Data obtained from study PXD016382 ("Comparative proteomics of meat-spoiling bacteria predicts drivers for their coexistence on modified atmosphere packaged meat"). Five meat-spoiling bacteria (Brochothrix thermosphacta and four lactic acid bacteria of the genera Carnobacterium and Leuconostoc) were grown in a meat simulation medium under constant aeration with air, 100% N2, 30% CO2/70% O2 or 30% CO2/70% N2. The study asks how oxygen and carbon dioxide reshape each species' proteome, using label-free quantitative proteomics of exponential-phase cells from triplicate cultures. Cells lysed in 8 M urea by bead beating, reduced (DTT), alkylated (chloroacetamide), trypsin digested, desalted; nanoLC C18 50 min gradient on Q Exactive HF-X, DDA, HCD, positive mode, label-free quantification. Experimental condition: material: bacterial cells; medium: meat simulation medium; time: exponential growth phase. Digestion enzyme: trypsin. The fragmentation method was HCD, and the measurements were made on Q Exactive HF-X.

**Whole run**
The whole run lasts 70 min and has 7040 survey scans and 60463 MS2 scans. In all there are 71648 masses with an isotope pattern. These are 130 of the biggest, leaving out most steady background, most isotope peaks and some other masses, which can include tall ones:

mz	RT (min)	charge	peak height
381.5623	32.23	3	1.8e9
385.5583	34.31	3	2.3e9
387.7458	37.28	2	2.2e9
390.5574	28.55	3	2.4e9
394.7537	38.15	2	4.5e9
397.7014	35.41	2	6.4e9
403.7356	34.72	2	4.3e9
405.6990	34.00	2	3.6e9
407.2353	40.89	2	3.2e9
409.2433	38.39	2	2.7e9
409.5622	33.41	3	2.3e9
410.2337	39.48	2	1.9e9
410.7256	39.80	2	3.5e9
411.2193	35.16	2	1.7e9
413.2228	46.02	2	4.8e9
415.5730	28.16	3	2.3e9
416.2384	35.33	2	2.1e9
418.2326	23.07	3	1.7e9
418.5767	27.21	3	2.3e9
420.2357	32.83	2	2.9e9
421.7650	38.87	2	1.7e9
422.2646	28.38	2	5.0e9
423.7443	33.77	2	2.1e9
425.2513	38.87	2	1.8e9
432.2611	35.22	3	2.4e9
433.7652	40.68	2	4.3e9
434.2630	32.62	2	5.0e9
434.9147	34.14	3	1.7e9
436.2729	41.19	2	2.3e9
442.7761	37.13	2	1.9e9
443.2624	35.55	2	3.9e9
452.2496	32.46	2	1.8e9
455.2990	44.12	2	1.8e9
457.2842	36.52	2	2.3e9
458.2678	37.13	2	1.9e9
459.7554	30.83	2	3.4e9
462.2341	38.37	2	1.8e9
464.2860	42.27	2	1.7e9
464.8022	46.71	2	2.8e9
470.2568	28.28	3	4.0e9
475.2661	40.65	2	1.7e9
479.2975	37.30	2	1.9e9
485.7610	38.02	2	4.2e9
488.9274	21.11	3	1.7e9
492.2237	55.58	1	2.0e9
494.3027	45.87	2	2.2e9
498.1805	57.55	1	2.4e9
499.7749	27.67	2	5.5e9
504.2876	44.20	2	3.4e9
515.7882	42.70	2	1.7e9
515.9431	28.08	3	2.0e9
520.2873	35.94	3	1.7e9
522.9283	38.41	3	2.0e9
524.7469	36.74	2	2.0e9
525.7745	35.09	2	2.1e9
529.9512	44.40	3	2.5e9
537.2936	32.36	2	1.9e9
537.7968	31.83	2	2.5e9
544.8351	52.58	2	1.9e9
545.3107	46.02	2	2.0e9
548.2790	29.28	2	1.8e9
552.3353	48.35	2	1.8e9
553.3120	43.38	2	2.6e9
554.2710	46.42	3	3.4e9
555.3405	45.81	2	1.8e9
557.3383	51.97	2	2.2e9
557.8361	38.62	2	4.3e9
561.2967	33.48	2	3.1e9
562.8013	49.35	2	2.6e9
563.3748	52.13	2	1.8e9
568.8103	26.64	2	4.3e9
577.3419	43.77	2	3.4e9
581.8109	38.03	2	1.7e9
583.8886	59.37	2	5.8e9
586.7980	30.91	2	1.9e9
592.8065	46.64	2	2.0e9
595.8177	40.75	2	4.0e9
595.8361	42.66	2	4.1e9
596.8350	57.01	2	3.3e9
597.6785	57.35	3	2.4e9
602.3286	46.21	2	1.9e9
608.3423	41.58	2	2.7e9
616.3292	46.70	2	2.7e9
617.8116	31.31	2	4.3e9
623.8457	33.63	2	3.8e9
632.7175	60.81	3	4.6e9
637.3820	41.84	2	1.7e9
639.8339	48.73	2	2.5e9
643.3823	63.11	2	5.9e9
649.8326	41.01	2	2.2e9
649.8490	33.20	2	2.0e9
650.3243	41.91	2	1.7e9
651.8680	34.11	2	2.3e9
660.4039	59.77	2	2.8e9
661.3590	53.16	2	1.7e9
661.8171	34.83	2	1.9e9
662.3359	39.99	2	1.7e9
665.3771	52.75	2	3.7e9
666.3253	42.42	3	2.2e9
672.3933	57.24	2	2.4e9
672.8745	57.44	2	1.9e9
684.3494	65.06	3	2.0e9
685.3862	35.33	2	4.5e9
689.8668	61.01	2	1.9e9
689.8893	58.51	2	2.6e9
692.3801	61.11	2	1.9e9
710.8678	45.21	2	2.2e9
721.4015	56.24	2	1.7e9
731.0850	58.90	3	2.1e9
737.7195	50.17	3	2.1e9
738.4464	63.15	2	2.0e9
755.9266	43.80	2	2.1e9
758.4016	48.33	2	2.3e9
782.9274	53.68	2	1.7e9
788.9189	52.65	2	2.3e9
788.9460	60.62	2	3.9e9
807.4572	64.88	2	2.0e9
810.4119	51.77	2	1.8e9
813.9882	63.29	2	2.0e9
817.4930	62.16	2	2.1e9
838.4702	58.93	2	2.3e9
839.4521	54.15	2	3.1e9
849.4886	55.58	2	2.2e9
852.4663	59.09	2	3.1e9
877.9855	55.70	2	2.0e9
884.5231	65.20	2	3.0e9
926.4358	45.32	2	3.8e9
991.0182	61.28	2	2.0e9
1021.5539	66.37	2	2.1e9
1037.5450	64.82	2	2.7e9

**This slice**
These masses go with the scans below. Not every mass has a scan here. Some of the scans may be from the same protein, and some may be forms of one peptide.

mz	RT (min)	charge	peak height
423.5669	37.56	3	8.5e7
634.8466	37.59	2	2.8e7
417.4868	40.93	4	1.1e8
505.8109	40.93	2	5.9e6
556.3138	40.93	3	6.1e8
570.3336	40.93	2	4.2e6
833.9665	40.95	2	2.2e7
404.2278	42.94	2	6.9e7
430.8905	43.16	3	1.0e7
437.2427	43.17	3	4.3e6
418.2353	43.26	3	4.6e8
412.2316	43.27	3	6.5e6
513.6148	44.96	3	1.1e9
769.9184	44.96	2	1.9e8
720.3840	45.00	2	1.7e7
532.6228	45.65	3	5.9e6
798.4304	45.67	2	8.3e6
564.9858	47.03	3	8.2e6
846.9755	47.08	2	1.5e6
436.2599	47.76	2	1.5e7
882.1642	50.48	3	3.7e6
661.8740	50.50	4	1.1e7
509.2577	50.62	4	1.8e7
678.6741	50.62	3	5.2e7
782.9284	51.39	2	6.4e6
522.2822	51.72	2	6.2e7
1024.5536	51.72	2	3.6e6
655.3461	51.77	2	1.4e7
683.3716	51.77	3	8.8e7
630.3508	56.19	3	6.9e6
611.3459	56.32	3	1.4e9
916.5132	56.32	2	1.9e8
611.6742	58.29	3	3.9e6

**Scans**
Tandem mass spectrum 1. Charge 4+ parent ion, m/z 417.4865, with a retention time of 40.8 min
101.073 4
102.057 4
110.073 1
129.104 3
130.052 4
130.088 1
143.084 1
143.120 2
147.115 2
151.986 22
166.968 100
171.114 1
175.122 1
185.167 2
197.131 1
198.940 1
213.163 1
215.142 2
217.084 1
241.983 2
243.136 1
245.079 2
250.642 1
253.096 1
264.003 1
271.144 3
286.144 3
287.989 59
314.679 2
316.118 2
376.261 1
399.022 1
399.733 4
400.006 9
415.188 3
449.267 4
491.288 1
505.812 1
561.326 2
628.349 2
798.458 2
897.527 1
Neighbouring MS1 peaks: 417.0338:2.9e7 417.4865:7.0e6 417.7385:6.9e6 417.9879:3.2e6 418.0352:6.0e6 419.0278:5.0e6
Candidate peptides:
- VADEIEIVGIHDTKK 0.90
Labelled peaks: 102.057 immonium E | 110.073 immonium H | 129.104 y1-H2O+ | 130.088 y1-NH3+ | 143.120 a2+ | 147.115 y1+ | 171.114 b2+ | 286.144 b3+ | 314.679 y5++ | 376.261 y3+ | 399.733 y7++ | 415.188 b4+ | 449.267 y8++ | 491.288 y4+ | 505.812 y9++ | 561.326 y10-H2O++ | 628.349 y5+ | 798.458 y7+ | 897.527 y8+

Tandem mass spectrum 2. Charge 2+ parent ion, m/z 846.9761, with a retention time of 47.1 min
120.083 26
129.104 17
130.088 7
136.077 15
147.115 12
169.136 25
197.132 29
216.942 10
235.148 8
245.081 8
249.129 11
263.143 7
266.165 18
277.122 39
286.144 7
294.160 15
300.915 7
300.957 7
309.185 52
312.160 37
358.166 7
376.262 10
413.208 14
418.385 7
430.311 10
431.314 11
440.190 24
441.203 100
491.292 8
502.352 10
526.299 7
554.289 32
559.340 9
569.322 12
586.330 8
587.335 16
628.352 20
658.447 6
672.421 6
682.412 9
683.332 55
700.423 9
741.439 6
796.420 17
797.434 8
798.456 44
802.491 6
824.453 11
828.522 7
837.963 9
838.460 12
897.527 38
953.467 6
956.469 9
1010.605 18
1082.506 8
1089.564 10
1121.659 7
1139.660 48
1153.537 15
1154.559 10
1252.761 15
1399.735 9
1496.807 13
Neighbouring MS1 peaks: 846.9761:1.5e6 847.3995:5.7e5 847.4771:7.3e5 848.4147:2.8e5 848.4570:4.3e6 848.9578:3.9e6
Against scan 1, the neutral mass is about 26.02 Da heavier. Recurring here: that scan's y1+, y3+, y4+, y5+, y7+ and y8+. Moved by the same mass: that scan's b2+ to 197.132, b3+ to 312.160, b4+ to 441.203.
Candidate peptides:
- (+26)-VADEIEIVGIHDTKK 0.90
Labelled peaks: 129.104 y1-H2O+ | 130.088 y1-NH3+ | 147.115 y1+ | 169.136 a2+ | 197.132 b2+ | 245.081 int. DE | 312.160 b3+ | 358.166 int. DEI | 376.262 y3+ | 413.208 a4+ | 441.203 b4+ | 491.292 y4+ | 526.299 a5+ | 554.289 b5+ | 628.352 y5+ | 683.332 b6+ | 741.439 y6+ | 796.420 b7+ | 798.456 y7+ | 837.963 precursor-H2O++ | 838.460 precursor-NH3++ | 897.527 y8+ | 1010.605 y9+ | 1121.659 y10-H2O+ | 1139.660 y10+ | 1252.761 y11+ | 1496.807 y13+

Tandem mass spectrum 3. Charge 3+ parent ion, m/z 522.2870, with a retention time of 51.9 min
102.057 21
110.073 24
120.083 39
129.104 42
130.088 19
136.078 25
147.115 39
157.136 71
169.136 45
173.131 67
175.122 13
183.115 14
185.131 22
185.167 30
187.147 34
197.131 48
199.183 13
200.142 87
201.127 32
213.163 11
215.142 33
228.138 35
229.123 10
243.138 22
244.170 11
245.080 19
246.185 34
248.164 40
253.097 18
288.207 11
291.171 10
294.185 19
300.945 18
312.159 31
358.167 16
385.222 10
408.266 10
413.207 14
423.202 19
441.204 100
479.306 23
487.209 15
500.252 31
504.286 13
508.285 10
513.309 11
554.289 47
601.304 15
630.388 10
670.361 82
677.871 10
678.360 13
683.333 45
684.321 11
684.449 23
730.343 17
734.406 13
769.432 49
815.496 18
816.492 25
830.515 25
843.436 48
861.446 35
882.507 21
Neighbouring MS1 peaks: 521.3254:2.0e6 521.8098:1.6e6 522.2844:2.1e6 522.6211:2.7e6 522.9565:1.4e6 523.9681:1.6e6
Against scan 2, this peptide measures about 128.10 Da lighter. The peaks in common include that scan's b2+, b3+, b4+, b5+, b6+ and y1+. Moved by the same mass: scan 2's y3+ to 248.164 (y2+ here), y5+ to 500.252 (y4+ here), y7+ to 670.361 (y6+ here), y8+ to 769.432 (y7+ here).
Candidate peptides:
- (+26)-VADEIEIVGIHDTK 0.90
Labelled peaks: 102.057 immonium E | 110.073 immonium H | 129.104 y1-H2O+ | 130.088 y1-NH3+ | 147.115 y1+ | 169.136 a2+ | 197.131 b2+ | 248.164 y2+ | 312.159 b3+ | 358.167 int. DEI | 385.222 y7++ | 413.207 a4+ | 423.202 int. GIHD | 441.204 b4+ | 487.209 int. DEIE | 500.252 y4+ | 554.289 b5+ | 670.361 y6+ | 683.333 b6+ | 769.432 y7+

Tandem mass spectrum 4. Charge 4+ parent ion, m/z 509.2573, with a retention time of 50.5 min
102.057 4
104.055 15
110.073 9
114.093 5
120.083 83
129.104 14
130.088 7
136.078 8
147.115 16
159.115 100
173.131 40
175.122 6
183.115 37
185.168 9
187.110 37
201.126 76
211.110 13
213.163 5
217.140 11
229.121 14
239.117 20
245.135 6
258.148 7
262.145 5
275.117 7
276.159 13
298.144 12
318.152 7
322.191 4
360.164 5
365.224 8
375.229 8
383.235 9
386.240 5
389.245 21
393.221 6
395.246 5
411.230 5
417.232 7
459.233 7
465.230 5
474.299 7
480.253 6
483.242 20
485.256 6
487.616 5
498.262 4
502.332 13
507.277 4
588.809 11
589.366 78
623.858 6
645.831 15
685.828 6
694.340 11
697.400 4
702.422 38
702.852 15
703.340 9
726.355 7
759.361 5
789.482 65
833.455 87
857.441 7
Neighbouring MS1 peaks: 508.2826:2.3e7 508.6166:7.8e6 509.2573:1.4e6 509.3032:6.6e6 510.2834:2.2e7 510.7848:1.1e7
Candidate peptides:
- HTPFFNNYRPQFYFR 0.99
Labelled peaks: 110.073 immonium H | 120.083 immonium F | 136.078 immonium Y | 175.122 y1+ | 239.117 b2+ | 322.191 y2+ | 417.232 int. YRP | 465.230 b4-H2O+ | 483.242 b4+ | 485.256 y3+ | 507.277 y7++ | 588.809 y8++ | 645.831 y9++ | 694.340 y10-NH3++ | 702.852 y10++ | 857.441 y6+

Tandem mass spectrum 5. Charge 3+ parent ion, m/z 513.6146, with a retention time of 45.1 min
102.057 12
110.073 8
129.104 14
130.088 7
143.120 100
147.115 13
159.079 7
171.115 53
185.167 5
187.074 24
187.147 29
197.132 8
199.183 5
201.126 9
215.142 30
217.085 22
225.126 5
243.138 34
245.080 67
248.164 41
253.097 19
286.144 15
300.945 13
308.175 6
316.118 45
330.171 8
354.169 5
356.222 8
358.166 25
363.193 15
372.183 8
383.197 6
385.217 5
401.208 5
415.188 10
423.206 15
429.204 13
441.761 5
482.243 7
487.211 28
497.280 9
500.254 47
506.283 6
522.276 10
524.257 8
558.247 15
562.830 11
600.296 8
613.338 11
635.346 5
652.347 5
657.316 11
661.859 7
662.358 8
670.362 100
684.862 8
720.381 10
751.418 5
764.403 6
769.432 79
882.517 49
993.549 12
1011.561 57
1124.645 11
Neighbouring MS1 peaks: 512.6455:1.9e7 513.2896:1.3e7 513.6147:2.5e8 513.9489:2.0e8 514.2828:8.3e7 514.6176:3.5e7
Relative to scan 3, the neutral mass is about 26.02 Da lighter. Recurring here: scan 3's y1+, y2+, y4+, y6+, y7+ and y7++. Moved by the same mass: that scan's b2+ to 171.115, b3+ to 286.144, b4+ to 415.188, b6+ to 657.316.
Candidate peptides:
- VADEIEIVGIHDTK 0.99
Labelled peaks: 102.057 immonium E | 110.073 immonium H | 129.104 y1-H2O+ | 130.088 y1-NH3+ | 143.120 a2+ | 147.115 y1+ | 159.079 int. AD-CO | 171.115 b2+ | 187.074 int. AD | 215.142 int. EI-CO | 217.085 int. DT | 225.126 int. EI-H2O | 243.138 int. EI | 245.080 int. DE | 248.164 y2+ | 253.097 int. HD | 286.144 b3+ | 308.175 int. GIH | 316.118 int. ADE | 354.169 int. EIE-H2O | 356.222 int. IEI | 358.166 int. DEI | 363.193 y3+ | 372.183 int. EIE | 385.217 y7++ | 415.188 b4+ | 423.206 int. GIHD | 429.204 int. ADEI | 441.761 y8++ | 482.243 y4-H2O+ | 487.211 int. DEIE | 497.280 y9-H2O++ | 500.254 y4+ | 506.283 y9++ | 562.830 y10++ | 613.338 y5+ | 652.347 y6-H2O+ | 657.316 b6+ | 670.362 y6+ | 684.862 y12++ | 720.381 y13++ | 751.418 y7-H2O+ | 769.432 y7+ | 882.517 y8+ | 993.549 y9-H2O+ | 1011.561 y9+ | 1124.645 y10+

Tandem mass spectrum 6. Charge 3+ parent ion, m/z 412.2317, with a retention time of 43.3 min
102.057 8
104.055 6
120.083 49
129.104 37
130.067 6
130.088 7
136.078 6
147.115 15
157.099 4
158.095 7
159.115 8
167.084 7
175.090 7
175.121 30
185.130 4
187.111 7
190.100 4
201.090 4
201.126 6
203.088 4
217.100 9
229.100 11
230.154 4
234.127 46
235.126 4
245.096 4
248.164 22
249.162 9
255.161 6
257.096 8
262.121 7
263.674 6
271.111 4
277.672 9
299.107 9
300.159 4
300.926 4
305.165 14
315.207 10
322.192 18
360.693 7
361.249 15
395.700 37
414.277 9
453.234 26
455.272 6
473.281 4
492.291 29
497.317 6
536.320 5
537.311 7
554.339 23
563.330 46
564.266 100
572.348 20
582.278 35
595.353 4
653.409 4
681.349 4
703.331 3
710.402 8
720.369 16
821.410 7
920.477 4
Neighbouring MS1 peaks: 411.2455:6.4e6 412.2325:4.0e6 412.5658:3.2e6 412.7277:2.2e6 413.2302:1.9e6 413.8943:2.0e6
Candidate peptides:
- KSVVT(-h2o)GVEMFR 0.60
Labelled peaks: 102.057 immonium E | 104.055 immonium M | 120.083 immonium F | 129.104 int. GV-CO | 157.099 int. GV | 158.095 y1-NH3+ | 159.115 int. SV-CO | 175.121 y1+ | 187.111 int. SV | 249.162 b5++ | 277.672 b6++ | 305.165 y2-NH3+ | 315.207 b3+ | 322.192 y2+ | 414.277 b4+ | 453.234 y3+ | 497.317 b5+ | 537.311 b6-NH3+ | 554.339 b6+ | 564.266 y4-H2O+ | 582.278 y4+ | 653.409 b7+ | 681.349 y5+ | 821.410 y7+ | 920.477 y8+

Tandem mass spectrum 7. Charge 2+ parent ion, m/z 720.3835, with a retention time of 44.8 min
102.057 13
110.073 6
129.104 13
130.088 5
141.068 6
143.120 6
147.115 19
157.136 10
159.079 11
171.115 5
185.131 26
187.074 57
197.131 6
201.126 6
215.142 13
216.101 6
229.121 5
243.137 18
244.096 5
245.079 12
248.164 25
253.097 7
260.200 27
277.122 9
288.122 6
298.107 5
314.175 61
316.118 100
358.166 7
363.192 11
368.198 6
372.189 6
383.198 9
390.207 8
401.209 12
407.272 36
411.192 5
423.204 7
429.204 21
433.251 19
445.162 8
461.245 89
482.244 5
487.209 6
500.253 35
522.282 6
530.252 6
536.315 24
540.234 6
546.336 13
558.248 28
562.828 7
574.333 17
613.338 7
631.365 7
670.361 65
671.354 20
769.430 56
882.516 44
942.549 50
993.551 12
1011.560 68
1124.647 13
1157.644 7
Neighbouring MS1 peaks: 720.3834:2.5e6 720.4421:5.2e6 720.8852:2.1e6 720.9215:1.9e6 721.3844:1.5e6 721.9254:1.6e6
Compared with scan 5, the neutral mass is about 99.07 Da lighter. Recurring here: that scan's y4+, y5+, y6+, y7+, y8+, y9+, y10+ and y10++. Shifted by that mass: scan 5's b3+ to 187.074 (b2+ here), b4+ to 316.118 (b3+ here), b6+ to 558.248 (b5+ here).
Candidate peptides:
- ADEIEIVGIHDTK 0.99
Labelled peaks: 102.057 immonium E | 110.073 immonium H | 129.104 y1-H2O+ | 130.088 y1-NH3+ | 143.120 int. GI-CO | 147.115 y1+ | 159.079 a2+ | 171.115 int. GI | 187.074 b2+ | 215.142 int. EI-CO | 243.137 int. EI | 245.079 int. DE | 248.164 y2+ | 253.097 int. HD | 288.122 a3+ | 298.107 b3-H2O+ | 316.118 b3+ | 358.166 int. DEI | 363.192 y3+ | 401.209 a4+ | 411.192 b4-H2O+ | 423.204 int. GIHD | 429.204 b4+ | 433.251 y8-NH3++ | 482.244 y4-H2O+ | 487.209 int. DEIE | 500.253 y4+ | 530.252 a5+ | 540.234 b5-H2O+ | 558.248 b5+ | 562.828 y10++ | 613.338 y5+ | 670.361 y6+ | 769.430 y7+ | 882.516 y8+ | 993.551 y9-H2O+ | 1011.560 y9+ | 1124.647 y10+

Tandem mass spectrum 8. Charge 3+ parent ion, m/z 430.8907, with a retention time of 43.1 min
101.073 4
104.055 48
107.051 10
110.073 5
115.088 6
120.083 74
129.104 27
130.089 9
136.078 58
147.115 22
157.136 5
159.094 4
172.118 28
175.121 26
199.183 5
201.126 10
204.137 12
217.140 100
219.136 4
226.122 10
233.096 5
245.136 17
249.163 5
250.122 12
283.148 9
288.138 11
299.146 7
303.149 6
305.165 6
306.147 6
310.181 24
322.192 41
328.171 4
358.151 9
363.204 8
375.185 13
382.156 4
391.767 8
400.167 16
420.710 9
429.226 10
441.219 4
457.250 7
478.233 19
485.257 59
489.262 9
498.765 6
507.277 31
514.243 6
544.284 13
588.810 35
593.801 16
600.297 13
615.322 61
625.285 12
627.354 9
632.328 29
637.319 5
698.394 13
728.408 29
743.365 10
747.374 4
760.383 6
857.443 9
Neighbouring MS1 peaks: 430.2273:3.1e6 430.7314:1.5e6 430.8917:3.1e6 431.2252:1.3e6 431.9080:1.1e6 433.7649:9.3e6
Against scan 4, the neutral mass is about 743.35 Da lighter. Recurring here: scan 4's y1+, y2+, y3+, y6+, y7++ and y8++.
Candidate peptides:
- NYRPQFYFR 0.99
Labelled peaks: 101.073 immonium Q | 120.083 immonium F | 136.078 immonium Y | 175.121 y1+ | 250.122 a2+ | 305.165 y2-NH3+ | 322.192 y2+ | 420.710 y6-NH3++ | 429.226 y6++ | 485.257 y3+ | 498.765 y7-NH3++ | 507.277 y7++ | 514.243 b4-NH3+ | 588.810 y8++ | 632.328 y4+ | 743.365 y5-NH3+ | 760.383 y5+ | 857.443 y6+

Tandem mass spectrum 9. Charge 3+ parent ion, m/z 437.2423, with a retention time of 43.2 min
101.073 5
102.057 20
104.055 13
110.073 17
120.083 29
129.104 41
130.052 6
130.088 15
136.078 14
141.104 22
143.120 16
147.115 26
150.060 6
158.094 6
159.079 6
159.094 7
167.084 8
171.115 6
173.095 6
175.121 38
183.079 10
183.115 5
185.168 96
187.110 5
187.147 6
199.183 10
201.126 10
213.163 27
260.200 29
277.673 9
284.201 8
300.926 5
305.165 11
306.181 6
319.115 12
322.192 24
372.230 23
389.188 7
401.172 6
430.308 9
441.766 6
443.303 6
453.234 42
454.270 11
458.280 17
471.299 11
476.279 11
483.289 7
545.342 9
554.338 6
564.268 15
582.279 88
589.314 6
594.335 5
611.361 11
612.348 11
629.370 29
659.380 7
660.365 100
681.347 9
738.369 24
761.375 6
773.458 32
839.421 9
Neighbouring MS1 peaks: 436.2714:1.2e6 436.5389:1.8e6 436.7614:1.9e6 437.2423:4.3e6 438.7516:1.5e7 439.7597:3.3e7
Candidate peptides:
- (cam)-KSVVTGVEMFR 0.25
- K(cam)SVVTGVEMFR 0.05
Labelled peaks (first sequence): 102.057 immonium E | 104.055 immonium M | 120.083 immonium F | 158.094 y1-NH3+ | 175.121 y1+ | 277.673 b5-H2O++ | 305.165 y2-NH3+ | 306.181 b6-H2O++ | 322.192 y2+ | 372.230 b3+ | 443.303 a4+ | 453.234 y3+ | 454.270 b4-NH3+ | 471.299 b4+ | 554.338 b5-H2O+ | 564.268 y4-H2O+ | 582.279 y4+ | 611.361 b6-H2O+ | 612.348 b6-NH3+ | 629.370 b6+ | 681.347 y5+ | 738.369 y6+ | 839.421 y7+

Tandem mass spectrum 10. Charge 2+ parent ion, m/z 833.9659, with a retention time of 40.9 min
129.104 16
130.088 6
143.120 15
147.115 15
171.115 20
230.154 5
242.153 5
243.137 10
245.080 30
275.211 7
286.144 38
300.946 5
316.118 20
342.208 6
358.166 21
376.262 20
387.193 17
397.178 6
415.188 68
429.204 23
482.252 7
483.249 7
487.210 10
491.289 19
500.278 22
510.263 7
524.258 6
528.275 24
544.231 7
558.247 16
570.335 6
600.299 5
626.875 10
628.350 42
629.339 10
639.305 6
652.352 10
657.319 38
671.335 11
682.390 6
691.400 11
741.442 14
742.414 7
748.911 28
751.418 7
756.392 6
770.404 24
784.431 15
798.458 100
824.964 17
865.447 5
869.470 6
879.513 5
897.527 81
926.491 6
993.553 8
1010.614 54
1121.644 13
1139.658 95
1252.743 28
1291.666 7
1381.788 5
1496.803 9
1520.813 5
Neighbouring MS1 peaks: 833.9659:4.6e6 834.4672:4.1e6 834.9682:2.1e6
The same neutral mass as scan 1, at another charge and at about the same time. Shared peaks include that scan's b3+, b4+, y1+, y3+, y4+, y5+, y7+ and y8+.
Candidate peptides:
- VADEIEIVGIHDTKK 0.99
Labelled peaks: 129.104 y1-H2O+ | 130.088 y1-NH3+ | 143.120 a2+ | 147.115 y1+ | 171.115 b2+ | 230.154 int. TK | 243.137 int. EI | 245.080 int. DE | 275.211 y2+ | 286.144 b3+ | 316.118 int. ADE | 342.208 int. EIV | 358.166 int. DEI | 376.262 y3+ | 387.193 a4+ | 397.178 b4-H2O+ | 415.188 b4+ | 429.204 int. ADEI | 487.210 int. DEIE | 491.289 y4+ | 500.278 a5+ | 510.263 b5-H2O+ | 528.275 b5+ | 570.335 y10++ | 626.875 y11++ | 628.350 y5+ | 639.305 b6-H2O+ | 657.319 b6+ | 682.390 y12-H2O++ | 691.400 y12++ | 741.442 y6+ | 748.911 y13++ | 770.404 b7+ | 784.431 y14++ | 798.458 y7+ | 824.964 precursor-H2O++ | 869.470 b8+ | 879.513 y8-H2O+ | 897.527 y8+ | 926.491 b9+ | 1010.614 y9+ | 1121.644 y10-H2O+ | 1139.658 y10+ | 1252.743 y11+ | 1291.666 b12+ | 1381.788 y12+ | 1496.803 y13+ | 1520.813 b14+

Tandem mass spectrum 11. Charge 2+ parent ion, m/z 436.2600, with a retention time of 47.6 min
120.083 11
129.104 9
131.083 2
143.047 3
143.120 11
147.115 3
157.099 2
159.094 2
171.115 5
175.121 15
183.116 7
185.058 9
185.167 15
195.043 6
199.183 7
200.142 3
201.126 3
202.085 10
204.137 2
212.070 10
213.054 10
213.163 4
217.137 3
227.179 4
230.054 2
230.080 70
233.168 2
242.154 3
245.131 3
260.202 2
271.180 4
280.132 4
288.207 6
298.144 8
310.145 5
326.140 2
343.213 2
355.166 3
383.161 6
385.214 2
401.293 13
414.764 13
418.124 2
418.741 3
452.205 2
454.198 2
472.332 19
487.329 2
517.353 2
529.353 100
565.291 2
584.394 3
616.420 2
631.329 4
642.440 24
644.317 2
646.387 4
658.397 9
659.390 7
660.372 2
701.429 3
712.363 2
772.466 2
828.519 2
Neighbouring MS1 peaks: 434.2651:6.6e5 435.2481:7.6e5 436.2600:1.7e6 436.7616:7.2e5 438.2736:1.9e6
Candidate peptides:
- DNIGALLR 0.99
Labelled peaks: 143.120 int. IG-CO | 171.115 int. IG | 175.121 y1+ | 199.183 int. LL-CO | 202.085 a2+ | 212.070 b2-H2O+ | 213.054 b2-NH3+ | 227.179 int. LL | 230.080 b2+ | 242.154 int. IGA | 271.180 y2-NH3+ | 288.207 y2+ | 326.140 b3-NH3+ | 383.161 b4-NH3+ | 401.293 y3+ | 454.198 b5-NH3+ | 472.332 y4+ | 529.353 y5+ | 642.440 y6+

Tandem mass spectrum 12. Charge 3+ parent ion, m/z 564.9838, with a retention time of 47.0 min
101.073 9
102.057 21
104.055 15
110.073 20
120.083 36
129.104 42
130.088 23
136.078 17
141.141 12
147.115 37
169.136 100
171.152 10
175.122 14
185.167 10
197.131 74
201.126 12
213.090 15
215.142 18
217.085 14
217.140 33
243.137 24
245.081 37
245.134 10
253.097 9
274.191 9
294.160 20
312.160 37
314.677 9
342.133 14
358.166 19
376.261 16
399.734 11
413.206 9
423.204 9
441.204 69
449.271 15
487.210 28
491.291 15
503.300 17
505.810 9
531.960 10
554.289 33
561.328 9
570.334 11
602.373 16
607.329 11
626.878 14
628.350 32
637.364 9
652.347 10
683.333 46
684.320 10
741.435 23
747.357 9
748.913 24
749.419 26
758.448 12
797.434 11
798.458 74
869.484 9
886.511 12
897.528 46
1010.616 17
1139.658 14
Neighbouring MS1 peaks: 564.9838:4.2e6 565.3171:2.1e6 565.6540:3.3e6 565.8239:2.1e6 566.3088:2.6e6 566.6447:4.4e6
Same neutral mass as scan 2, at another charge and at about the same time. The peaks in common include that scan's y3+, y4+, y5+, y6+, y7+, y8+, y9+ and y10+.
Candidate peptides:
- (+26)-VADEIEIVGIHDTKK 0.85
Labelled peaks: 102.057 immonium E | 110.073 immonium H | 129.104 y1-H2O+ | 130.088 y1-NH3+ | 147.115 y1+ | 169.136 a2+ | 197.131 b2+ | 215.142 int. EI-CO | 217.085 int. DT | 243.137 int. EI | 245.081 int. DE | 253.097 int. HD | 312.160 b3+ | 314.677 y5++ | 358.166 int. DEI | 376.261 y3+ | 399.734 y7++ | 413.206 a4+ | 423.204 int. GIHD | 441.204 b4+ | 449.271 y8++ | 487.210 int. DEIE | 491.291 y4+ | 505.810 y9++ | 554.289 b5+ | 561.328 y10-H2O++ | 570.334 y10++ | 626.878 y11++ | 628.350 y5+ | 683.333 b6+ | 741.435 y6+ | 748.913 y13++ | 749.419 y13++ 13C | 798.458 y7+ | 897.528 y8+ | 1010.616 y9+ | 1139.658 y10+

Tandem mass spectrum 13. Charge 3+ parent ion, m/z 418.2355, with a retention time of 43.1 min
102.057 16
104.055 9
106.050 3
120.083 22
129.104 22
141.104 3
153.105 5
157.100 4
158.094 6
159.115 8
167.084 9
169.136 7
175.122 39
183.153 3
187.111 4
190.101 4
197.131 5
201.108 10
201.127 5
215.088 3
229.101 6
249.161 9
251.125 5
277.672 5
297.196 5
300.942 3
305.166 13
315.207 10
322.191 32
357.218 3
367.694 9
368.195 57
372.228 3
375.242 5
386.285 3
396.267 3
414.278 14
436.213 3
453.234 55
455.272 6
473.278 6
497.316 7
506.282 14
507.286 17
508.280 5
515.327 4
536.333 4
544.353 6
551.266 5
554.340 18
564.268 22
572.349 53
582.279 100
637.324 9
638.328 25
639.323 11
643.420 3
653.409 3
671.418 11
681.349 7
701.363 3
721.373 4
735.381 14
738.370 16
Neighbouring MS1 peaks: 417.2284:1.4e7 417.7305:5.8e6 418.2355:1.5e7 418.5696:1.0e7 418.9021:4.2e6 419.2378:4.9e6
Candidate peptides:
- KSVVTGVEMFR 0.99
Labelled peaks: 102.057 immonium E | 104.055 immonium M | 120.083 immonium F | 129.104 int. GV-CO | 157.100 int. GV | 158.094 y1-NH3+ | 159.115 int. SV-CO | 175.122 y1+ | 187.111 int. SV | 201.127 int. VT | 249.161 b5-H2O++ | 277.672 b6-H2O++ | 297.196 b3-H2O+ | 305.166 y2-NH3+ | 315.207 b3+ | 322.191 y2+ | 357.218 int. VVTG | 396.267 b4-H2O+ | 414.278 b4+ | 453.234 y3+ | 497.316 b5-H2O+ | 515.327 b5+ | 544.353 a6+ | 554.340 b6-H2O+ | 564.268 y4-H2O+ | 572.349 b6+ | 582.279 y4+ | 643.420 a7+ | 653.409 b7-H2O+ | 671.418 b7+ | 681.349 y5+ | 738.370 y6+

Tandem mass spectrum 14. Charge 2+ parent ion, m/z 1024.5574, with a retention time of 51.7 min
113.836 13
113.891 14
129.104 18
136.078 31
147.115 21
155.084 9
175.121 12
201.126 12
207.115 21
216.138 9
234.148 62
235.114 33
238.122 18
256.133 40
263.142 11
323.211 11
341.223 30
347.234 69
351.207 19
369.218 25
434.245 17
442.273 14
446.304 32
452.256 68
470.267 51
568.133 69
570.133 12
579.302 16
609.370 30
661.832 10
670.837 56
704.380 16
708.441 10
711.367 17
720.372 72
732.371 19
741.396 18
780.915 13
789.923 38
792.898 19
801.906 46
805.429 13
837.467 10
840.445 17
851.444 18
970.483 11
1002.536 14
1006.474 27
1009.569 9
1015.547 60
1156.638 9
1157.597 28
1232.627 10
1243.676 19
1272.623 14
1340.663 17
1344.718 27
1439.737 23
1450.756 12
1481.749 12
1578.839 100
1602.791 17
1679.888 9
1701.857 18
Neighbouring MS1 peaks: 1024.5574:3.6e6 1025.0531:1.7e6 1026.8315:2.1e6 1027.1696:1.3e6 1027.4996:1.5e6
Candidate peptides:
- PGTITPHTSFTAEVYVLSK 0.99
Labelled peaks: 129.104 y1-H2O+ | 136.078 immonium Y | 147.115 y1+ | 155.084 b2+ | 201.126 int. LS | 216.138 y2-H2O+ | 234.148 y2+ | 238.122 b3-H2O+ | 256.133 b3+ | 263.142 int. VY | 341.223 a4+ | 347.234 y3+ | 351.207 b4-H2O+ | 369.218 b4+ | 442.273 a5+ | 446.304 y4+ | 452.256 b5-H2O+ | 470.267 b5+ | 609.370 y5+ | 661.832 b13-H2O++ | 670.837 b13++ | 704.380 b7+ | 708.441 y6+ | 711.367 b14-H2O++ | 720.372 b14++ | 741.396 y13++ | 780.915 y14-H2O++ | 789.923 y14++ | 792.898 b15-H2O++ | 801.906 b15++ | 805.429 b8+ | 840.445 y15++ | 851.444 b16++ | 1009.569 y9+ | 1015.547 precursor-H2O++ | 1156.638 y10+ | 1243.676 y11+ | 1340.663 b13+ | 1344.718 y12+ | 1439.737 b14+ | 1578.839 y14+ | 1602.791 b15+ | 1679.888 y15+ | 1701.857 b16+

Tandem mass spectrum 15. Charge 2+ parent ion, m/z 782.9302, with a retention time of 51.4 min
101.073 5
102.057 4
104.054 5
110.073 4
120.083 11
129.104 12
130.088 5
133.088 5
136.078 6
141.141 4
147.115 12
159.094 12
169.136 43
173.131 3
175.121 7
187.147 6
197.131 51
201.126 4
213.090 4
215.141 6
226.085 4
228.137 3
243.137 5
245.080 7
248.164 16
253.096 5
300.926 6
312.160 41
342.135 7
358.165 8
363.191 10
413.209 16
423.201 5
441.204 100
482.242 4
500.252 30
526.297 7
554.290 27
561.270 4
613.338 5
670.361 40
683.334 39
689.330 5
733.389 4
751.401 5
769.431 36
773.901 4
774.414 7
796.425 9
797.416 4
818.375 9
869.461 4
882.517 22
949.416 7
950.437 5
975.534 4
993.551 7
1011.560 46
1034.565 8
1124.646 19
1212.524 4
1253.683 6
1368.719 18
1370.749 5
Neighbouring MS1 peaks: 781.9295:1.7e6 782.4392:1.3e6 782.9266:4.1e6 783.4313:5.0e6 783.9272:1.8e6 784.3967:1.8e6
Same neutral mass as scan 3, in a different charge state. Recurring here: scan 3's b4+, b5+, b6+, y1+, y2+, y4+, y6+ and y7+.
Candidate peptides:
- (+26)-VADEIEIVGIHDTK 0.85
Labelled peaks: 102.057 immonium E | 110.073 immonium H | 129.104 y1-H2O+ | 130.088 y1-NH3+ | 147.115 y1+ | 169.136 a2+ | 197.131 b2+ | 215.141 int. EI-CO | 243.137 int. EI | 245.080 int. DE | 248.164 y2+ | 253.096 int. HD | 312.160 b3+ | 358.165 int. DEI | 363.191 y3+ | 413.209 a4+ | 423.201 int. GIHD | 441.204 b4+ | 482.242 y4-H2O+ | 500.252 y4+ | 526.297 a5+ | 554.290 b5+ | 613.338 y5+ | 670.361 y6+ | 683.334 b6+ | 769.431 y7+ | 774.414 precursor-NH3++ | 796.425 b7+ | 882.517 y8+ | 993.551 y9-H2O+ | 1011.560 y9+ | 1124.646 y10+ | 1253.683 y11+ | 1368.719 y12+

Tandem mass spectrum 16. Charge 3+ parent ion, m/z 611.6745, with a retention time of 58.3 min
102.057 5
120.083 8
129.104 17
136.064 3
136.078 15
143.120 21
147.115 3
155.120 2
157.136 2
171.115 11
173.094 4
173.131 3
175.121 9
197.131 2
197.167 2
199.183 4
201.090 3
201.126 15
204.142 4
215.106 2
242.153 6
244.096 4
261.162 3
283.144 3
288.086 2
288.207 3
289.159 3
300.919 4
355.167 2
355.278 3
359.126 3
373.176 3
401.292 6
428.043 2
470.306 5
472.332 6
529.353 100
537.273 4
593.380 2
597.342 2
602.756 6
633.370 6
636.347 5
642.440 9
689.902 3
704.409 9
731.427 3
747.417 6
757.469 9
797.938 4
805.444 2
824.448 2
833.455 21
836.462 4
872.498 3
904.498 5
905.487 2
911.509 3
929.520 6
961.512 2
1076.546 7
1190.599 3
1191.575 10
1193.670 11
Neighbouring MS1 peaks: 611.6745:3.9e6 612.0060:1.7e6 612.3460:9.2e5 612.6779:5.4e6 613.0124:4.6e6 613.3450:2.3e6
Relative to scan 11, the neutral mass is about 961.50 Da heavier. The peaks in common include scan 11's y1+, y2+, y3+, y4+, y5+ and y6+. Shifted by that mass: scan 11's b2+ to 1191.575 (b11+ here).
Candidate peptides:
- KLLDYAEAGDN(deam)IGALLR 0.99
Labelled peaks: 102.057 immonium E | 136.078 immonium Y | 143.120 int. IG-CO | 171.115 int. IG | 173.094 int. AE-CO | 175.121 y1+ | 201.090 int. AE | 242.153 int. IGA | 244.096 int. AGD | 288.086 int. GDN(deam) | 288.207 y2+ | 355.278 b3+ | 359.126 int. AGDN(deam) | 401.292 y3+ | 470.306 b4+ | 472.332 y4+ | 529.353 y5+ | 633.370 b5+ | 642.440 y6+ | 704.409 b6+ | 757.469 y7+ | 833.455 b7+ | 872.498 y8+ | 904.498 b8+ | 911.509 y9-H2O+ | 929.520 y9+ | 961.512 b9+ | 1076.546 b10+ | 1191.575 b11+

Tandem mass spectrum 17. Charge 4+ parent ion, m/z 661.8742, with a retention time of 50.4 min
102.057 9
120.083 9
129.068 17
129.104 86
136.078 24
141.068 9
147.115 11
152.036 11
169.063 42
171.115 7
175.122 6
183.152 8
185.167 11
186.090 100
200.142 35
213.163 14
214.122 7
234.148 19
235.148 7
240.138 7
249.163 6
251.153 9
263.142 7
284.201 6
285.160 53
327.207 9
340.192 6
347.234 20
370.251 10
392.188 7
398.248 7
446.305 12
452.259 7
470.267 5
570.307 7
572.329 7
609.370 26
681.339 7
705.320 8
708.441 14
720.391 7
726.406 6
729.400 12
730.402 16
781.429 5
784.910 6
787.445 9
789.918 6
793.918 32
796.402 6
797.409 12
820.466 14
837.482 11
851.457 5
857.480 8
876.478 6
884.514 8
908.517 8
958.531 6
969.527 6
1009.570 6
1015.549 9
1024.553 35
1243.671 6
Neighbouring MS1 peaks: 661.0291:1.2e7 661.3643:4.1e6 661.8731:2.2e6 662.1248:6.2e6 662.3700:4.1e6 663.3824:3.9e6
Compared with scan 14, the neutral mass is about 596.37 Da heavier. Recurring here: scan 14's y2+, y3+, y4+, y5+, y6+, y9+, y11+ and y14++.
Candidate peptides:
- GQVLAKPGTITPHTSFTAEVYVLSK 0.99
Labelled peaks: 102.057 immonium E | 120.083 immonium F | 129.104 y1-H2O+ | 136.078 immonium Y | 147.115 y1+ | 169.063 b2-NH3+ | 185.167 int. VL-CO | 186.090 b2+ | 200.142 int. AK | 213.163 int. VL | 234.148 y2+ | 235.148 int. VY-CO | 263.142 int. VY | 284.201 int. VLA | 285.160 b3+ | 347.234 y3+ | 370.251 a4+ | 392.188 int. EVY | 398.248 b4+ | 446.305 y4+ | 452.259 b5-NH3+ | 470.267 int. PGTIT | 570.307 y10-NH3++ | 609.370 y5+ | 708.441 y6+ | 787.445 y22+++ | 789.918 y14++ | 820.466 y23+++ | 837.482 y7+ | 908.517 y8+ | 1009.570 y9+ | 1015.549 y19-H2O++ | 1024.553 y19++ | 1243.671 y11+

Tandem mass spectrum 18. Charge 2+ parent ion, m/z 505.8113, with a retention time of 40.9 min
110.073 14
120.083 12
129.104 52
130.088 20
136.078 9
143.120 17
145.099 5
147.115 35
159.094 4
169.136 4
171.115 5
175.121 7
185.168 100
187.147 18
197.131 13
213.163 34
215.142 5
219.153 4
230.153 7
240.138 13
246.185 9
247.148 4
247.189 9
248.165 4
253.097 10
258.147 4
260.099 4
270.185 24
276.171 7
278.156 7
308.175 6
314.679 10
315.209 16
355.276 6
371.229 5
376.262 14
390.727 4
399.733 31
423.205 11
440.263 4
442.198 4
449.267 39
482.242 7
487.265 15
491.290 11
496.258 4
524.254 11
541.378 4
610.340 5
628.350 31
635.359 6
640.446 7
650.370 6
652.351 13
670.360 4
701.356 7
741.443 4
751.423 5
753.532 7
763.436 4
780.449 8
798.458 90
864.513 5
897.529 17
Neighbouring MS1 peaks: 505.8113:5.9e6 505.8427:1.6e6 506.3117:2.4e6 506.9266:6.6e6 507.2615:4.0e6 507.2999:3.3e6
Compared with scan 1, the neutral mass is about 656.31 Da lighter. The two peak together, so the shorter may have broken off the longer in the ion source. Recurring here: that scan's y3+, y4+, y5+, y5++, y7+, y7++, y8+ and y8++.
Candidate peptides:
- IVGIHDTKK 0.98
Labelled peaks: 110.073 immonium H | 129.104 y1-H2O+ | 130.088 y1-NH3+ | 143.120 int. GI-CO | 147.115 y1+ | 171.115 int. GI | 185.168 a2+ | 213.163 b2+ | 230.153 int. TK | 253.097 int. HD | 270.185 b3+ | 308.175 int. GIH | 314.679 y5++ | 376.262 y3+ | 390.727 y7-H2O++ | 399.733 y7++ | 423.205 int. GIHD | 440.263 y8-H2O++ | 449.267 y8++ | 482.242 int. HDTK | 491.290 y4+ | 610.340 y5-H2O+ | 628.350 y5+ | 635.359 b6+ | 780.449 y7-H2O+ | 798.458 y7+ | 864.513 b8+ | 897.529 y8+

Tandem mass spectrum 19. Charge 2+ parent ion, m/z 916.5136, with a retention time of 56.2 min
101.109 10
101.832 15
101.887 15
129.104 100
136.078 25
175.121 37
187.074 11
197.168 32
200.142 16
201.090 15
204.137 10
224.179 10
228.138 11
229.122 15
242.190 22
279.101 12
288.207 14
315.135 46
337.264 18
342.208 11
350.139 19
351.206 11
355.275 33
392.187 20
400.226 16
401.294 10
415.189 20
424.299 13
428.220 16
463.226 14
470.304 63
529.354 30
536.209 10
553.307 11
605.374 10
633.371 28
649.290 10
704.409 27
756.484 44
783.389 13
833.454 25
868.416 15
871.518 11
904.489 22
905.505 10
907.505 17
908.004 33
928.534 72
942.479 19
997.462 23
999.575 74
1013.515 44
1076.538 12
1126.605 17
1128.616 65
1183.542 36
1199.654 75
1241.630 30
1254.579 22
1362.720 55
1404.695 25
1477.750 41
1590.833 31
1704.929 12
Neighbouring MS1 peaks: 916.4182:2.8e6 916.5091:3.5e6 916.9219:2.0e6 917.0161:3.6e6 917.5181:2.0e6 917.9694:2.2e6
Against scan 16, the neutral mass is about 0.99 Da lighter. The peaks in common include scan 16's b6+, b7+, b8+, b10+, y1+, y2+, y3+ and y5+. Moved by the same mass: scan 16's y7+ to 756.484, y8+ to 871.518, y9+ to 928.534.
Candidate peptides:
- KLLDYAEAGDNIGALLR 0.99
Labelled peaks: 101.109 a1+ | 136.078 immonium Y | 175.121 y1+ | 200.142 int. NI-CO | 201.090 int. AE | 224.179 b2-H2O+ | 228.138 int. NI | 229.122 int. LD | 242.190 b2+ | 279.101 int. DY | 288.207 y2+ | 337.264 b3-H2O+ | 342.208 int. LLD | 350.139 int. DYA | 355.275 b3+ | 392.187 int. LDY | 401.294 y3+ | 463.226 int. LDYA | 470.304 b4+ | 529.354 y5+ | 605.374 a5+ | 633.371 b5+ | 704.409 b6+ | 756.484 y7+ | 833.454 b7+ | 871.518 y8+ | 904.489 b8+ | 907.505 precursor-H2O++ | 908.004 precursor-NH3++ | 928.534 y9+ | 999.575 y10+ | 1076.538 b10+ | 1128.616 y11+ | 1199.654 y12+ | 1362.720 y13+ | 1477.750 y14+ | 1590.833 y15+

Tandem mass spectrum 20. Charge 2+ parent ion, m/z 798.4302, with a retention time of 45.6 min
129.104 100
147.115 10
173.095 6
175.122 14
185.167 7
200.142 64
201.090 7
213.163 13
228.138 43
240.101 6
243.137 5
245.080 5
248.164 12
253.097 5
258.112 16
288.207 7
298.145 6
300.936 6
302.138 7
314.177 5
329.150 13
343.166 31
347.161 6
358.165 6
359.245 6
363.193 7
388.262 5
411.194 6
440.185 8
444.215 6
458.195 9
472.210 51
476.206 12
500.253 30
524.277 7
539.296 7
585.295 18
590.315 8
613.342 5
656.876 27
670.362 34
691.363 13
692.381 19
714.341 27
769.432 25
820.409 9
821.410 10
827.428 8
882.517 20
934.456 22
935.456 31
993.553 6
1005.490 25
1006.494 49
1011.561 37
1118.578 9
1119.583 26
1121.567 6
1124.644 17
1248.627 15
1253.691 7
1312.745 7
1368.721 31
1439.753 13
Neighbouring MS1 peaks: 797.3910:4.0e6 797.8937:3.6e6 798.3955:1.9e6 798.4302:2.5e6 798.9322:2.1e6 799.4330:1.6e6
Compared with scan 5, the neutral mass is about 57.02 Da heavier. Shared peaks include scan 5's y3+, y4+, y5+, y6+, y7+, y8+, y9+ and y10+. Moved by the same mass: that scan's b2+ to 228.138, b3+ to 343.166, b4+ to 472.210, b6+ to 714.341.
Candidate peptides:
- (cam)-VADEIEIVGIHDTK 0.90
Labelled peaks: 129.104 a1+ | 147.115 y1+ | 185.167 int. IV-CO | 200.142 a2+ | 213.163 int. IV | 228.138 b2+ | 243.137 int. EI | 245.080 int. DE | 248.164 y2+ | 253.097 int. HD | 343.166 b3+ | 358.165 int. DEI | 363.193 y3+ | 444.215 a4+ | 472.210 b4+ | 500.253 y4+ | 585.295 b5+ | 613.342 y5+ | 670.362 y6+ | 714.341 b6+ | 769.432 y7+ | 827.428 b7+ | 882.517 y8+ | 993.553 y9-H2O+ | 1011.561 y9+ | 1124.644 y10+ | 1253.691 y11+ | 1368.721 y12+ | 1439.753 y13+

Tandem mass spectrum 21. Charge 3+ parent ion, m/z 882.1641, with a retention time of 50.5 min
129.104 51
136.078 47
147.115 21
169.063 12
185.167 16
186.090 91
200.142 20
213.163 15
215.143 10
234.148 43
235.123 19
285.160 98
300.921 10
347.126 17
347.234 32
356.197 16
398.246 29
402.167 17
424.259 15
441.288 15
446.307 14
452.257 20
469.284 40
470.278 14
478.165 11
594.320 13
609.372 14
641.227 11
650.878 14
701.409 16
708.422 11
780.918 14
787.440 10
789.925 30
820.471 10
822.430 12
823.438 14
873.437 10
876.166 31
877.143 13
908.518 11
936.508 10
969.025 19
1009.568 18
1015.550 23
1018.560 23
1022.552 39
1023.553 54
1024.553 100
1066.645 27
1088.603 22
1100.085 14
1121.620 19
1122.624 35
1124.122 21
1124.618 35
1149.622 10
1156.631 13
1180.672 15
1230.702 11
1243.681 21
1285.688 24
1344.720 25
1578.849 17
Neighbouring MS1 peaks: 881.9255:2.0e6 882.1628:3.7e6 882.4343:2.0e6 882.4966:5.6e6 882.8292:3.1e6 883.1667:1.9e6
The same neutral mass as scan 17, at another charge and at about the same time. The peaks in common include scan 17's y5+, y8+, y9+, y11+, y14++, y19++, y22+++ and y23+++.
Candidate peptides:
- GQVLAKPGTITPHTSFTAEVYVLSK 0.99
Labelled peaks: 129.104 y1-H2O+ | 136.078 immonium Y | 147.115 y1+ | 169.063 b2-NH3+ | 185.167 int. VL-CO | 186.090 b2+ | 200.142 int. AK | 213.163 int. VL | 215.143 y4-NH3++ | 234.148 y2+ | 235.123 int. PH | 285.160 b3+ | 347.234 y3+ | 398.246 b4+ | 441.288 a5+ | 446.307 y4+ | 452.257 b5-NH3+ | 469.284 b5+ | 609.372 y5+ | 650.878 b13++ | 701.409 b14++ | 780.918 y14-H2O++ | 787.440 y22+++ | 789.925 y14++ | 820.471 y23+++ | 876.166 precursor-H2O+++ | 908.518 y8+ | 969.025 b19++ | 1009.568 y9+ | 1015.550 y19-H2O++ | 1018.560 b20++ | 1024.553 y19++ | 1066.645 b11+ | 1088.603 y20++ | 1100.085 b21++ | 1124.122 y21++ | 1124.618 y21++ 13C | 1149.622 b22++ | 1156.631 y10+ | 1180.672 y22++ | 1243.681 y11+ | 1344.720 y12+ | 1578.849 y14+
Further peaks fit a co-eluting peptide: SGSDMYVSLDIGTSTTK, charge 2, m/z 881.42; its peaks: 347.126 b4+ | 478.165 b5+ | 594.320 y6+ | 822.430 y8+ | 1022.552 y10+ | 1121.620 y11+

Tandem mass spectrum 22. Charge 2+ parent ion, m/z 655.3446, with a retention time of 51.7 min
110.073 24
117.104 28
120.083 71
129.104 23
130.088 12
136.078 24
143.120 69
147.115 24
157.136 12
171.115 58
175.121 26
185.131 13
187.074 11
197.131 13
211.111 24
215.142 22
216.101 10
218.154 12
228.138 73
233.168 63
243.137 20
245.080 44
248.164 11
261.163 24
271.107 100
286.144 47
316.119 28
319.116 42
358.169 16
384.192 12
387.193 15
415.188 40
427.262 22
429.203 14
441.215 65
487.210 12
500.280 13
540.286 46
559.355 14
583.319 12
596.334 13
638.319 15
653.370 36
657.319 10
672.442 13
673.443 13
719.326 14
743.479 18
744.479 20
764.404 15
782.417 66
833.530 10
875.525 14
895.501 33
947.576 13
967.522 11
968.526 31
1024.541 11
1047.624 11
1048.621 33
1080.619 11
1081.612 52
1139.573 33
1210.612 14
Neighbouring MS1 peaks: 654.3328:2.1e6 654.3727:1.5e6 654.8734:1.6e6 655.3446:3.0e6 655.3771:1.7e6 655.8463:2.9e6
Compared with scan 5, the neutral mass is about 229.15 Da lighter. The peaks in common include that scan's b2+, b3+, b4+ and b6+. Shifted by that mass: that scan's y4+ to 271.107 (y2+ here), y5+ to 384.192 (y3+ here), y6+ to 441.215 (y4+ here), y7+ to 540.286 (y5+ here), y8+ to 653.370 (y6+ here).
Candidate peptides:
- VADEIEIVGIHD 0.99
Labelled peaks: 110.073 immonium H | 143.120 a2+ | 171.115 b2+ | 271.107 y2+ | 286.144 b3+ | 316.119 int. ADE | 358.169 int. DEI | 384.192 y3+ | 387.193 a4+ | 415.188 b4+ | 429.203 int. ADEI | 441.215 y4+ | 487.210 int. DEIE | 540.286 y5+ | 653.370 y6+ | 657.319 b6+ | 764.404 y7-H2O+ | 782.417 y7+ | 895.501 y8+ | 1024.541 y9+ | 1139.573 y10+ | 1210.612 y11+

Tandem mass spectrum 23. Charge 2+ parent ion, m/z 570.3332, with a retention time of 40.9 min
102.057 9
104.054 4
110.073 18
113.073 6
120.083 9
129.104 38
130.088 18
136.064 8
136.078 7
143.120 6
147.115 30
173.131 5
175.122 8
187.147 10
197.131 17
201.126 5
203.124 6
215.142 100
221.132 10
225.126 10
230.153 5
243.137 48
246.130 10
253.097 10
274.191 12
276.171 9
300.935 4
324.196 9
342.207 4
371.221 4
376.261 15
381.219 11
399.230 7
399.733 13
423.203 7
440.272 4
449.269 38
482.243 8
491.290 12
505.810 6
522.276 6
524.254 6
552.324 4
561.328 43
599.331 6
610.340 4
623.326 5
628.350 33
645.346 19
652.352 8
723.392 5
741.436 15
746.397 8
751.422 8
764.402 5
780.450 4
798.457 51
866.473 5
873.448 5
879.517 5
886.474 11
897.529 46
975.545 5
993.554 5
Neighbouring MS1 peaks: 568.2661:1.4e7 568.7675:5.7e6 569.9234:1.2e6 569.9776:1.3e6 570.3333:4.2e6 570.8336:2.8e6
Compared with scan 18, the neutral mass is about 129.04 Da heavier. The two peak together, so the shorter may have broken off the longer in the ion source. The peaks in common include scan 18's y1+, y3+, y4+, y5+, y7+, y7++, y8+ and y8++. Moved by the same mass: scan 18's b2+ to 342.207 (b3+ here), b3+ to 399.230 (b4+ here), b6+ to 764.402 (b7+ here), b8+ to 993.554 (b9+ here).
Candidate peptides:
- EIVGIHDTKK 0.99
Labelled peaks: 102.057 a1+ | 110.073 immonium H | 129.104 y1-H2O+ | 130.088 y1-NH3+ | 147.115 y1+ | 215.142 a2+ | 225.126 b2-H2O+ | 230.153 int. TK | 243.137 b2+ | 253.097 int. HD | 324.196 b3-H2O+ | 342.207 b3+ | 371.221 y6++ | 376.261 y3+ | 381.219 b4-H2O+ | 399.230 b4+ | 399.733 y7++ | 423.203 int. GIHD | 449.269 y8++ | 482.243 int. HDTK | 491.290 y4+ | 505.810 y9++ | 561.328 precursor-H2O++ | 610.340 y5-H2O+ | 628.350 y5+ | 741.436 y6+ | 746.397 b7-H2O+ | 764.402 b7+ | 780.450 y7-H2O+ | 798.457 y7+ | 879.517 y8-H2O+ | 897.529 y8+ | 975.545 b9-H2O+ | 993.554 b9+

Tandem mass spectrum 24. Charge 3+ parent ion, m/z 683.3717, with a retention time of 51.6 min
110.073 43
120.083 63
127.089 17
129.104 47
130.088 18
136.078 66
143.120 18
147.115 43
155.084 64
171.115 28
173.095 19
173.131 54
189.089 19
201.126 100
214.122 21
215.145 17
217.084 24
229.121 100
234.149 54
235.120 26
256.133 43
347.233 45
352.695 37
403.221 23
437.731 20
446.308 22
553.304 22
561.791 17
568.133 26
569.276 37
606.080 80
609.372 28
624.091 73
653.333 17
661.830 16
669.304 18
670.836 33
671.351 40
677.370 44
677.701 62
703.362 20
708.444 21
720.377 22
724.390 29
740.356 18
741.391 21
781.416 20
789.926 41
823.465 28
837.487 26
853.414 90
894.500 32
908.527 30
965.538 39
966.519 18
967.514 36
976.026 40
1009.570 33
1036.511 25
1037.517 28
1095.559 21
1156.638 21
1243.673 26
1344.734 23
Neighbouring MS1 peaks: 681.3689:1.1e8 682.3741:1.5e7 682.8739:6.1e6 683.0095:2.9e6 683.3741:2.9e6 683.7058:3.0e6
Same neutral mass as scan 14, in a different charge state and at about the same time. The peaks in common include scan 14's y5+, y6+, y9+, y10+, y11+, y12+, y13++ and y14++.
Candidate peptides:
- PGTITPHTSFTAEVYVLSK 0.99
Labelled peaks: 110.073 immonium H | 120.083 immonium F | 127.089 a2+ | 129.104 y1-H2O+ | 130.088 y1-NH3+ | 136.078 immonium Y | 147.115 y1+ | 155.084 b2+ | 173.095 int. TA | 173.131 int. LS-CO | 189.089 int. TS | 201.126 int. LS | 215.145 y4-NH3++ | 229.121 int. EV | 234.149 y2+ | 235.120 int. PH | 256.133 b3+ | 347.233 y3+ | 352.695 b7++ | 403.221 b8++ | 437.731 b9-H2O++ | 446.308 y4+ | 561.791 b11-H2O++ | 609.372 y5+ | 661.830 b13-H2O++ | 670.836 b13++ | 677.370 precursor-H2O+++ | 677.701 precursor-NH3+++ | 708.444 y6+ | 720.377 b14++ | 741.391 y13++ | 781.416 y14-NH3++ | 789.926 y14++ | 837.487 y7+ | 908.527 y8+ | 967.514 y18-NH3++ | 976.026 y18++ | 1009.570 y9+ | 1156.638 y10+ | 1243.673 y11+ | 1344.734 y12+

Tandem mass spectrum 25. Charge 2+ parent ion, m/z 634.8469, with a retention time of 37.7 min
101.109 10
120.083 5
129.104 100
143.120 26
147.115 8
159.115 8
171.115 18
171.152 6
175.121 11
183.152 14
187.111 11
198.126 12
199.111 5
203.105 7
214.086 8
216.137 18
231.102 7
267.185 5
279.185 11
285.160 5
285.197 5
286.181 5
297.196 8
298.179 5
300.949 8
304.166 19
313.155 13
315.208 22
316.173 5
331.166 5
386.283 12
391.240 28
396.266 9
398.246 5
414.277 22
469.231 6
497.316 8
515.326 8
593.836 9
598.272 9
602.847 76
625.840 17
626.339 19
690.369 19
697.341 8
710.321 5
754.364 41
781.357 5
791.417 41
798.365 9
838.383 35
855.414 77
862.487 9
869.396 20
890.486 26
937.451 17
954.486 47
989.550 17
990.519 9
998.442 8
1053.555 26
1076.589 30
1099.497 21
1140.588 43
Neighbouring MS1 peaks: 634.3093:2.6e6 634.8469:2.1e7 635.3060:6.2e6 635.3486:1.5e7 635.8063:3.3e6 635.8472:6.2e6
Compared with scan 13, this peptide measures about 15.99 Da heavier. The peaks in common include that scan's b3+, b4+, b5+ and y1+. Moved by the same mass: scan 13's y3+ to 469.231, y4+ to 598.272, y5+ to 697.341, y6+ to 754.364.
Candidate peptides:
- KSVVTGVEM(ox)FR 0.99
Labelled peaks: 101.109 a1+ | 120.083 immonium F | 159.115 int. SV-CO | 175.121 y1+ | 187.111 int. SV | 198.126 b2-H2O+ | 199.111 b2-NH3+ | 216.137 b2+ | 286.181 int. SVV | 297.196 b3-H2O+ | 298.179 b3-NH3+ | 315.208 b3+ | 386.283 a4+ | 396.266 b4-H2O+ | 414.277 b4+ | 469.231 y3+ | 497.316 b5-H2O+ | 515.326 b5+ | 598.272 y4+ | 602.847 precursor-CH4SO++ | 625.840 precursor-H2O++ | 626.339 precursor-NH3++ | 690.369 y6-CH4SO+ | 697.341 y5+ | 754.364 y6+ | 791.417 y7-CH4SO+ | 838.383 y7-NH3+ | 855.414 y7+ | 890.486 y8-CH4SO+ | 937.451 y8-NH3+ | 954.486 y8+ | 989.550 y9-CH4SO+ | 1053.555 y9+ | 1076.589 y10-CH4SO+ | 1140.588 y10+

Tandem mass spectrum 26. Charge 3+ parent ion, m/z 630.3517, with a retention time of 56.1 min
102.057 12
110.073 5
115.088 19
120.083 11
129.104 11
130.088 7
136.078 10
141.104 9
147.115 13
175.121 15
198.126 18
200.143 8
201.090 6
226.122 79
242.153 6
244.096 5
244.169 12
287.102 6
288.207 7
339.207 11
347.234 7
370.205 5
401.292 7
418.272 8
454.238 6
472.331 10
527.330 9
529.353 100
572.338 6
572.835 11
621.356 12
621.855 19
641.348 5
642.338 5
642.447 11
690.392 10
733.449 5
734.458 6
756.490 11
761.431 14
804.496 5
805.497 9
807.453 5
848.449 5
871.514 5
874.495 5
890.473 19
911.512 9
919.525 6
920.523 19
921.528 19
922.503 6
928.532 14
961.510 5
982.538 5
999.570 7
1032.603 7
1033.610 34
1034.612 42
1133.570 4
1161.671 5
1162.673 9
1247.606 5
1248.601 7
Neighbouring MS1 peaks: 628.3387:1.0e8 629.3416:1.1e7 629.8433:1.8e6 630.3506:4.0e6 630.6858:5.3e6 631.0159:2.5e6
Candidate peptides:
- KLLD(cam)YAEAGDNIGALLR 0.30
- K(cam)LLDYAEAGDNIGALLR 0.15
- (cam)-KLLDYAEAGDNIGALLR 0.10
Labelled peaks (first sequence): 102.057 immonium E | 136.078 immonium Y | 175.121 y1+ | 242.153 int. IGA | 244.096 int. AGD | 287.102 int. GDN | 288.207 y2+ | 401.292 y3+ | 472.331 y4+ | 527.330 b4+ | 529.353 y5+ | 690.392 b5+ | 756.490 y7+ | 761.431 b6+ | 871.514 y8+ | 890.473 b7+ | 911.512 y9-NH3+ | 928.532 y9+ | 961.510 b8+ | 982.538 y10-NH3+ | 999.570 y10+ | 1133.570 b10+ | 1247.606 b11+ | 1248.601 b11+ 13C

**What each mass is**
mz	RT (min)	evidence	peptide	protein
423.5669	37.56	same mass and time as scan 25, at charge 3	KSVVTGVEM(ox)FR	tuf
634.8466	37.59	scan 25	KSVVTGVEM(ox)FR	tuf
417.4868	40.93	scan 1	VADEIEIVGIHDTKK	tuf
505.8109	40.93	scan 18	IVGIHDTKK	tuf
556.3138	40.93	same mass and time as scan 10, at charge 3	VADEIEIVGIHDTKK	tuf
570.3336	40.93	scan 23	EIVGIHDTKK	tuf
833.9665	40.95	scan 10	VADEIEIVGIHDTKK	tuf
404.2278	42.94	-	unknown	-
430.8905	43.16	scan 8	NYRPQFYFR	tuf
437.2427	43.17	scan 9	(cam)-KSVVTGVEMFR (only a guess)	tuf, if the peptide is right
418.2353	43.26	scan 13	KSVVTGVEMFR	tuf
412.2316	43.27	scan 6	KSVVT(-h2o)GVEMFR (uncertain)	tuf, if the peptide is right
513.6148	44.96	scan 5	VADEIEIVGIHDTK	tuf
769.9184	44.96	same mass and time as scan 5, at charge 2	VADEIEIVGIHDTK	tuf
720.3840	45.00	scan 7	ADEIEIVGIHDTK	tuf
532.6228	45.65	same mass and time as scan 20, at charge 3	(cam)-VADEIEIVGIHDTK	tuf
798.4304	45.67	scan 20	(cam)-VADEIEIVGIHDTK	tuf
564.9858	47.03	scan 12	(+26)-VADEIEIVGIHDTKK	tuf
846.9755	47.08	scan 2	(+26)-VADEIEIVGIHDTKK	tuf
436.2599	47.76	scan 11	DNIGALLR	tuf
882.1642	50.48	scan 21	GQVLAKPGTITPHTSFTAEVYVLSK	tuf
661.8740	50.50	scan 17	GQVLAKPGTITPHTSFTAEVYVLSK	tuf
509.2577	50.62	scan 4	HTPFFNNYRPQFYFR	tuf
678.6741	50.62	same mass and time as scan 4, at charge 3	HTPFFNNYRPQFYFR	tuf
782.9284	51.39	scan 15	(+26)-VADEIEIVGIHDTK	tuf
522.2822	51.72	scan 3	(+26)-VADEIEIVGIHDTK	tuf
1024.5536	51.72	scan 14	PGTITPHTSFTAEVYVLSK	tuf
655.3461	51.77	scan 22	VADEIEIVGIHD	tuf
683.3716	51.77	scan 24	PGTITPHTSFTAEVYVLSK	tuf
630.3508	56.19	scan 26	KLLD(cam)YAEAGDNIGALLR (only a guess)	tuf, if the peptide is right
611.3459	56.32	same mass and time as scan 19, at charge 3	KLLDYAEAGDNIGALLR	tuf
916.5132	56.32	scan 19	KLLDYAEAGDNIGALLR	tuf
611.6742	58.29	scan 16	KLLDYAEAGDN(deam)IGALLR	tuf

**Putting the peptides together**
- Scans 1, 2, 3, 4, 5, 7, 8, 10, 11, 12, 13, 14, 15, 16, 17, 18, 19, 20, 21, 22, 23, 24 and 25: 13 peptides of Elongation factor Tu (tuf, A0A1D2KGU1). These scans cover residues 239-280, 290-314 and 320-334 of its 394 residues. Scans 6, 9 and 26 may belong here too.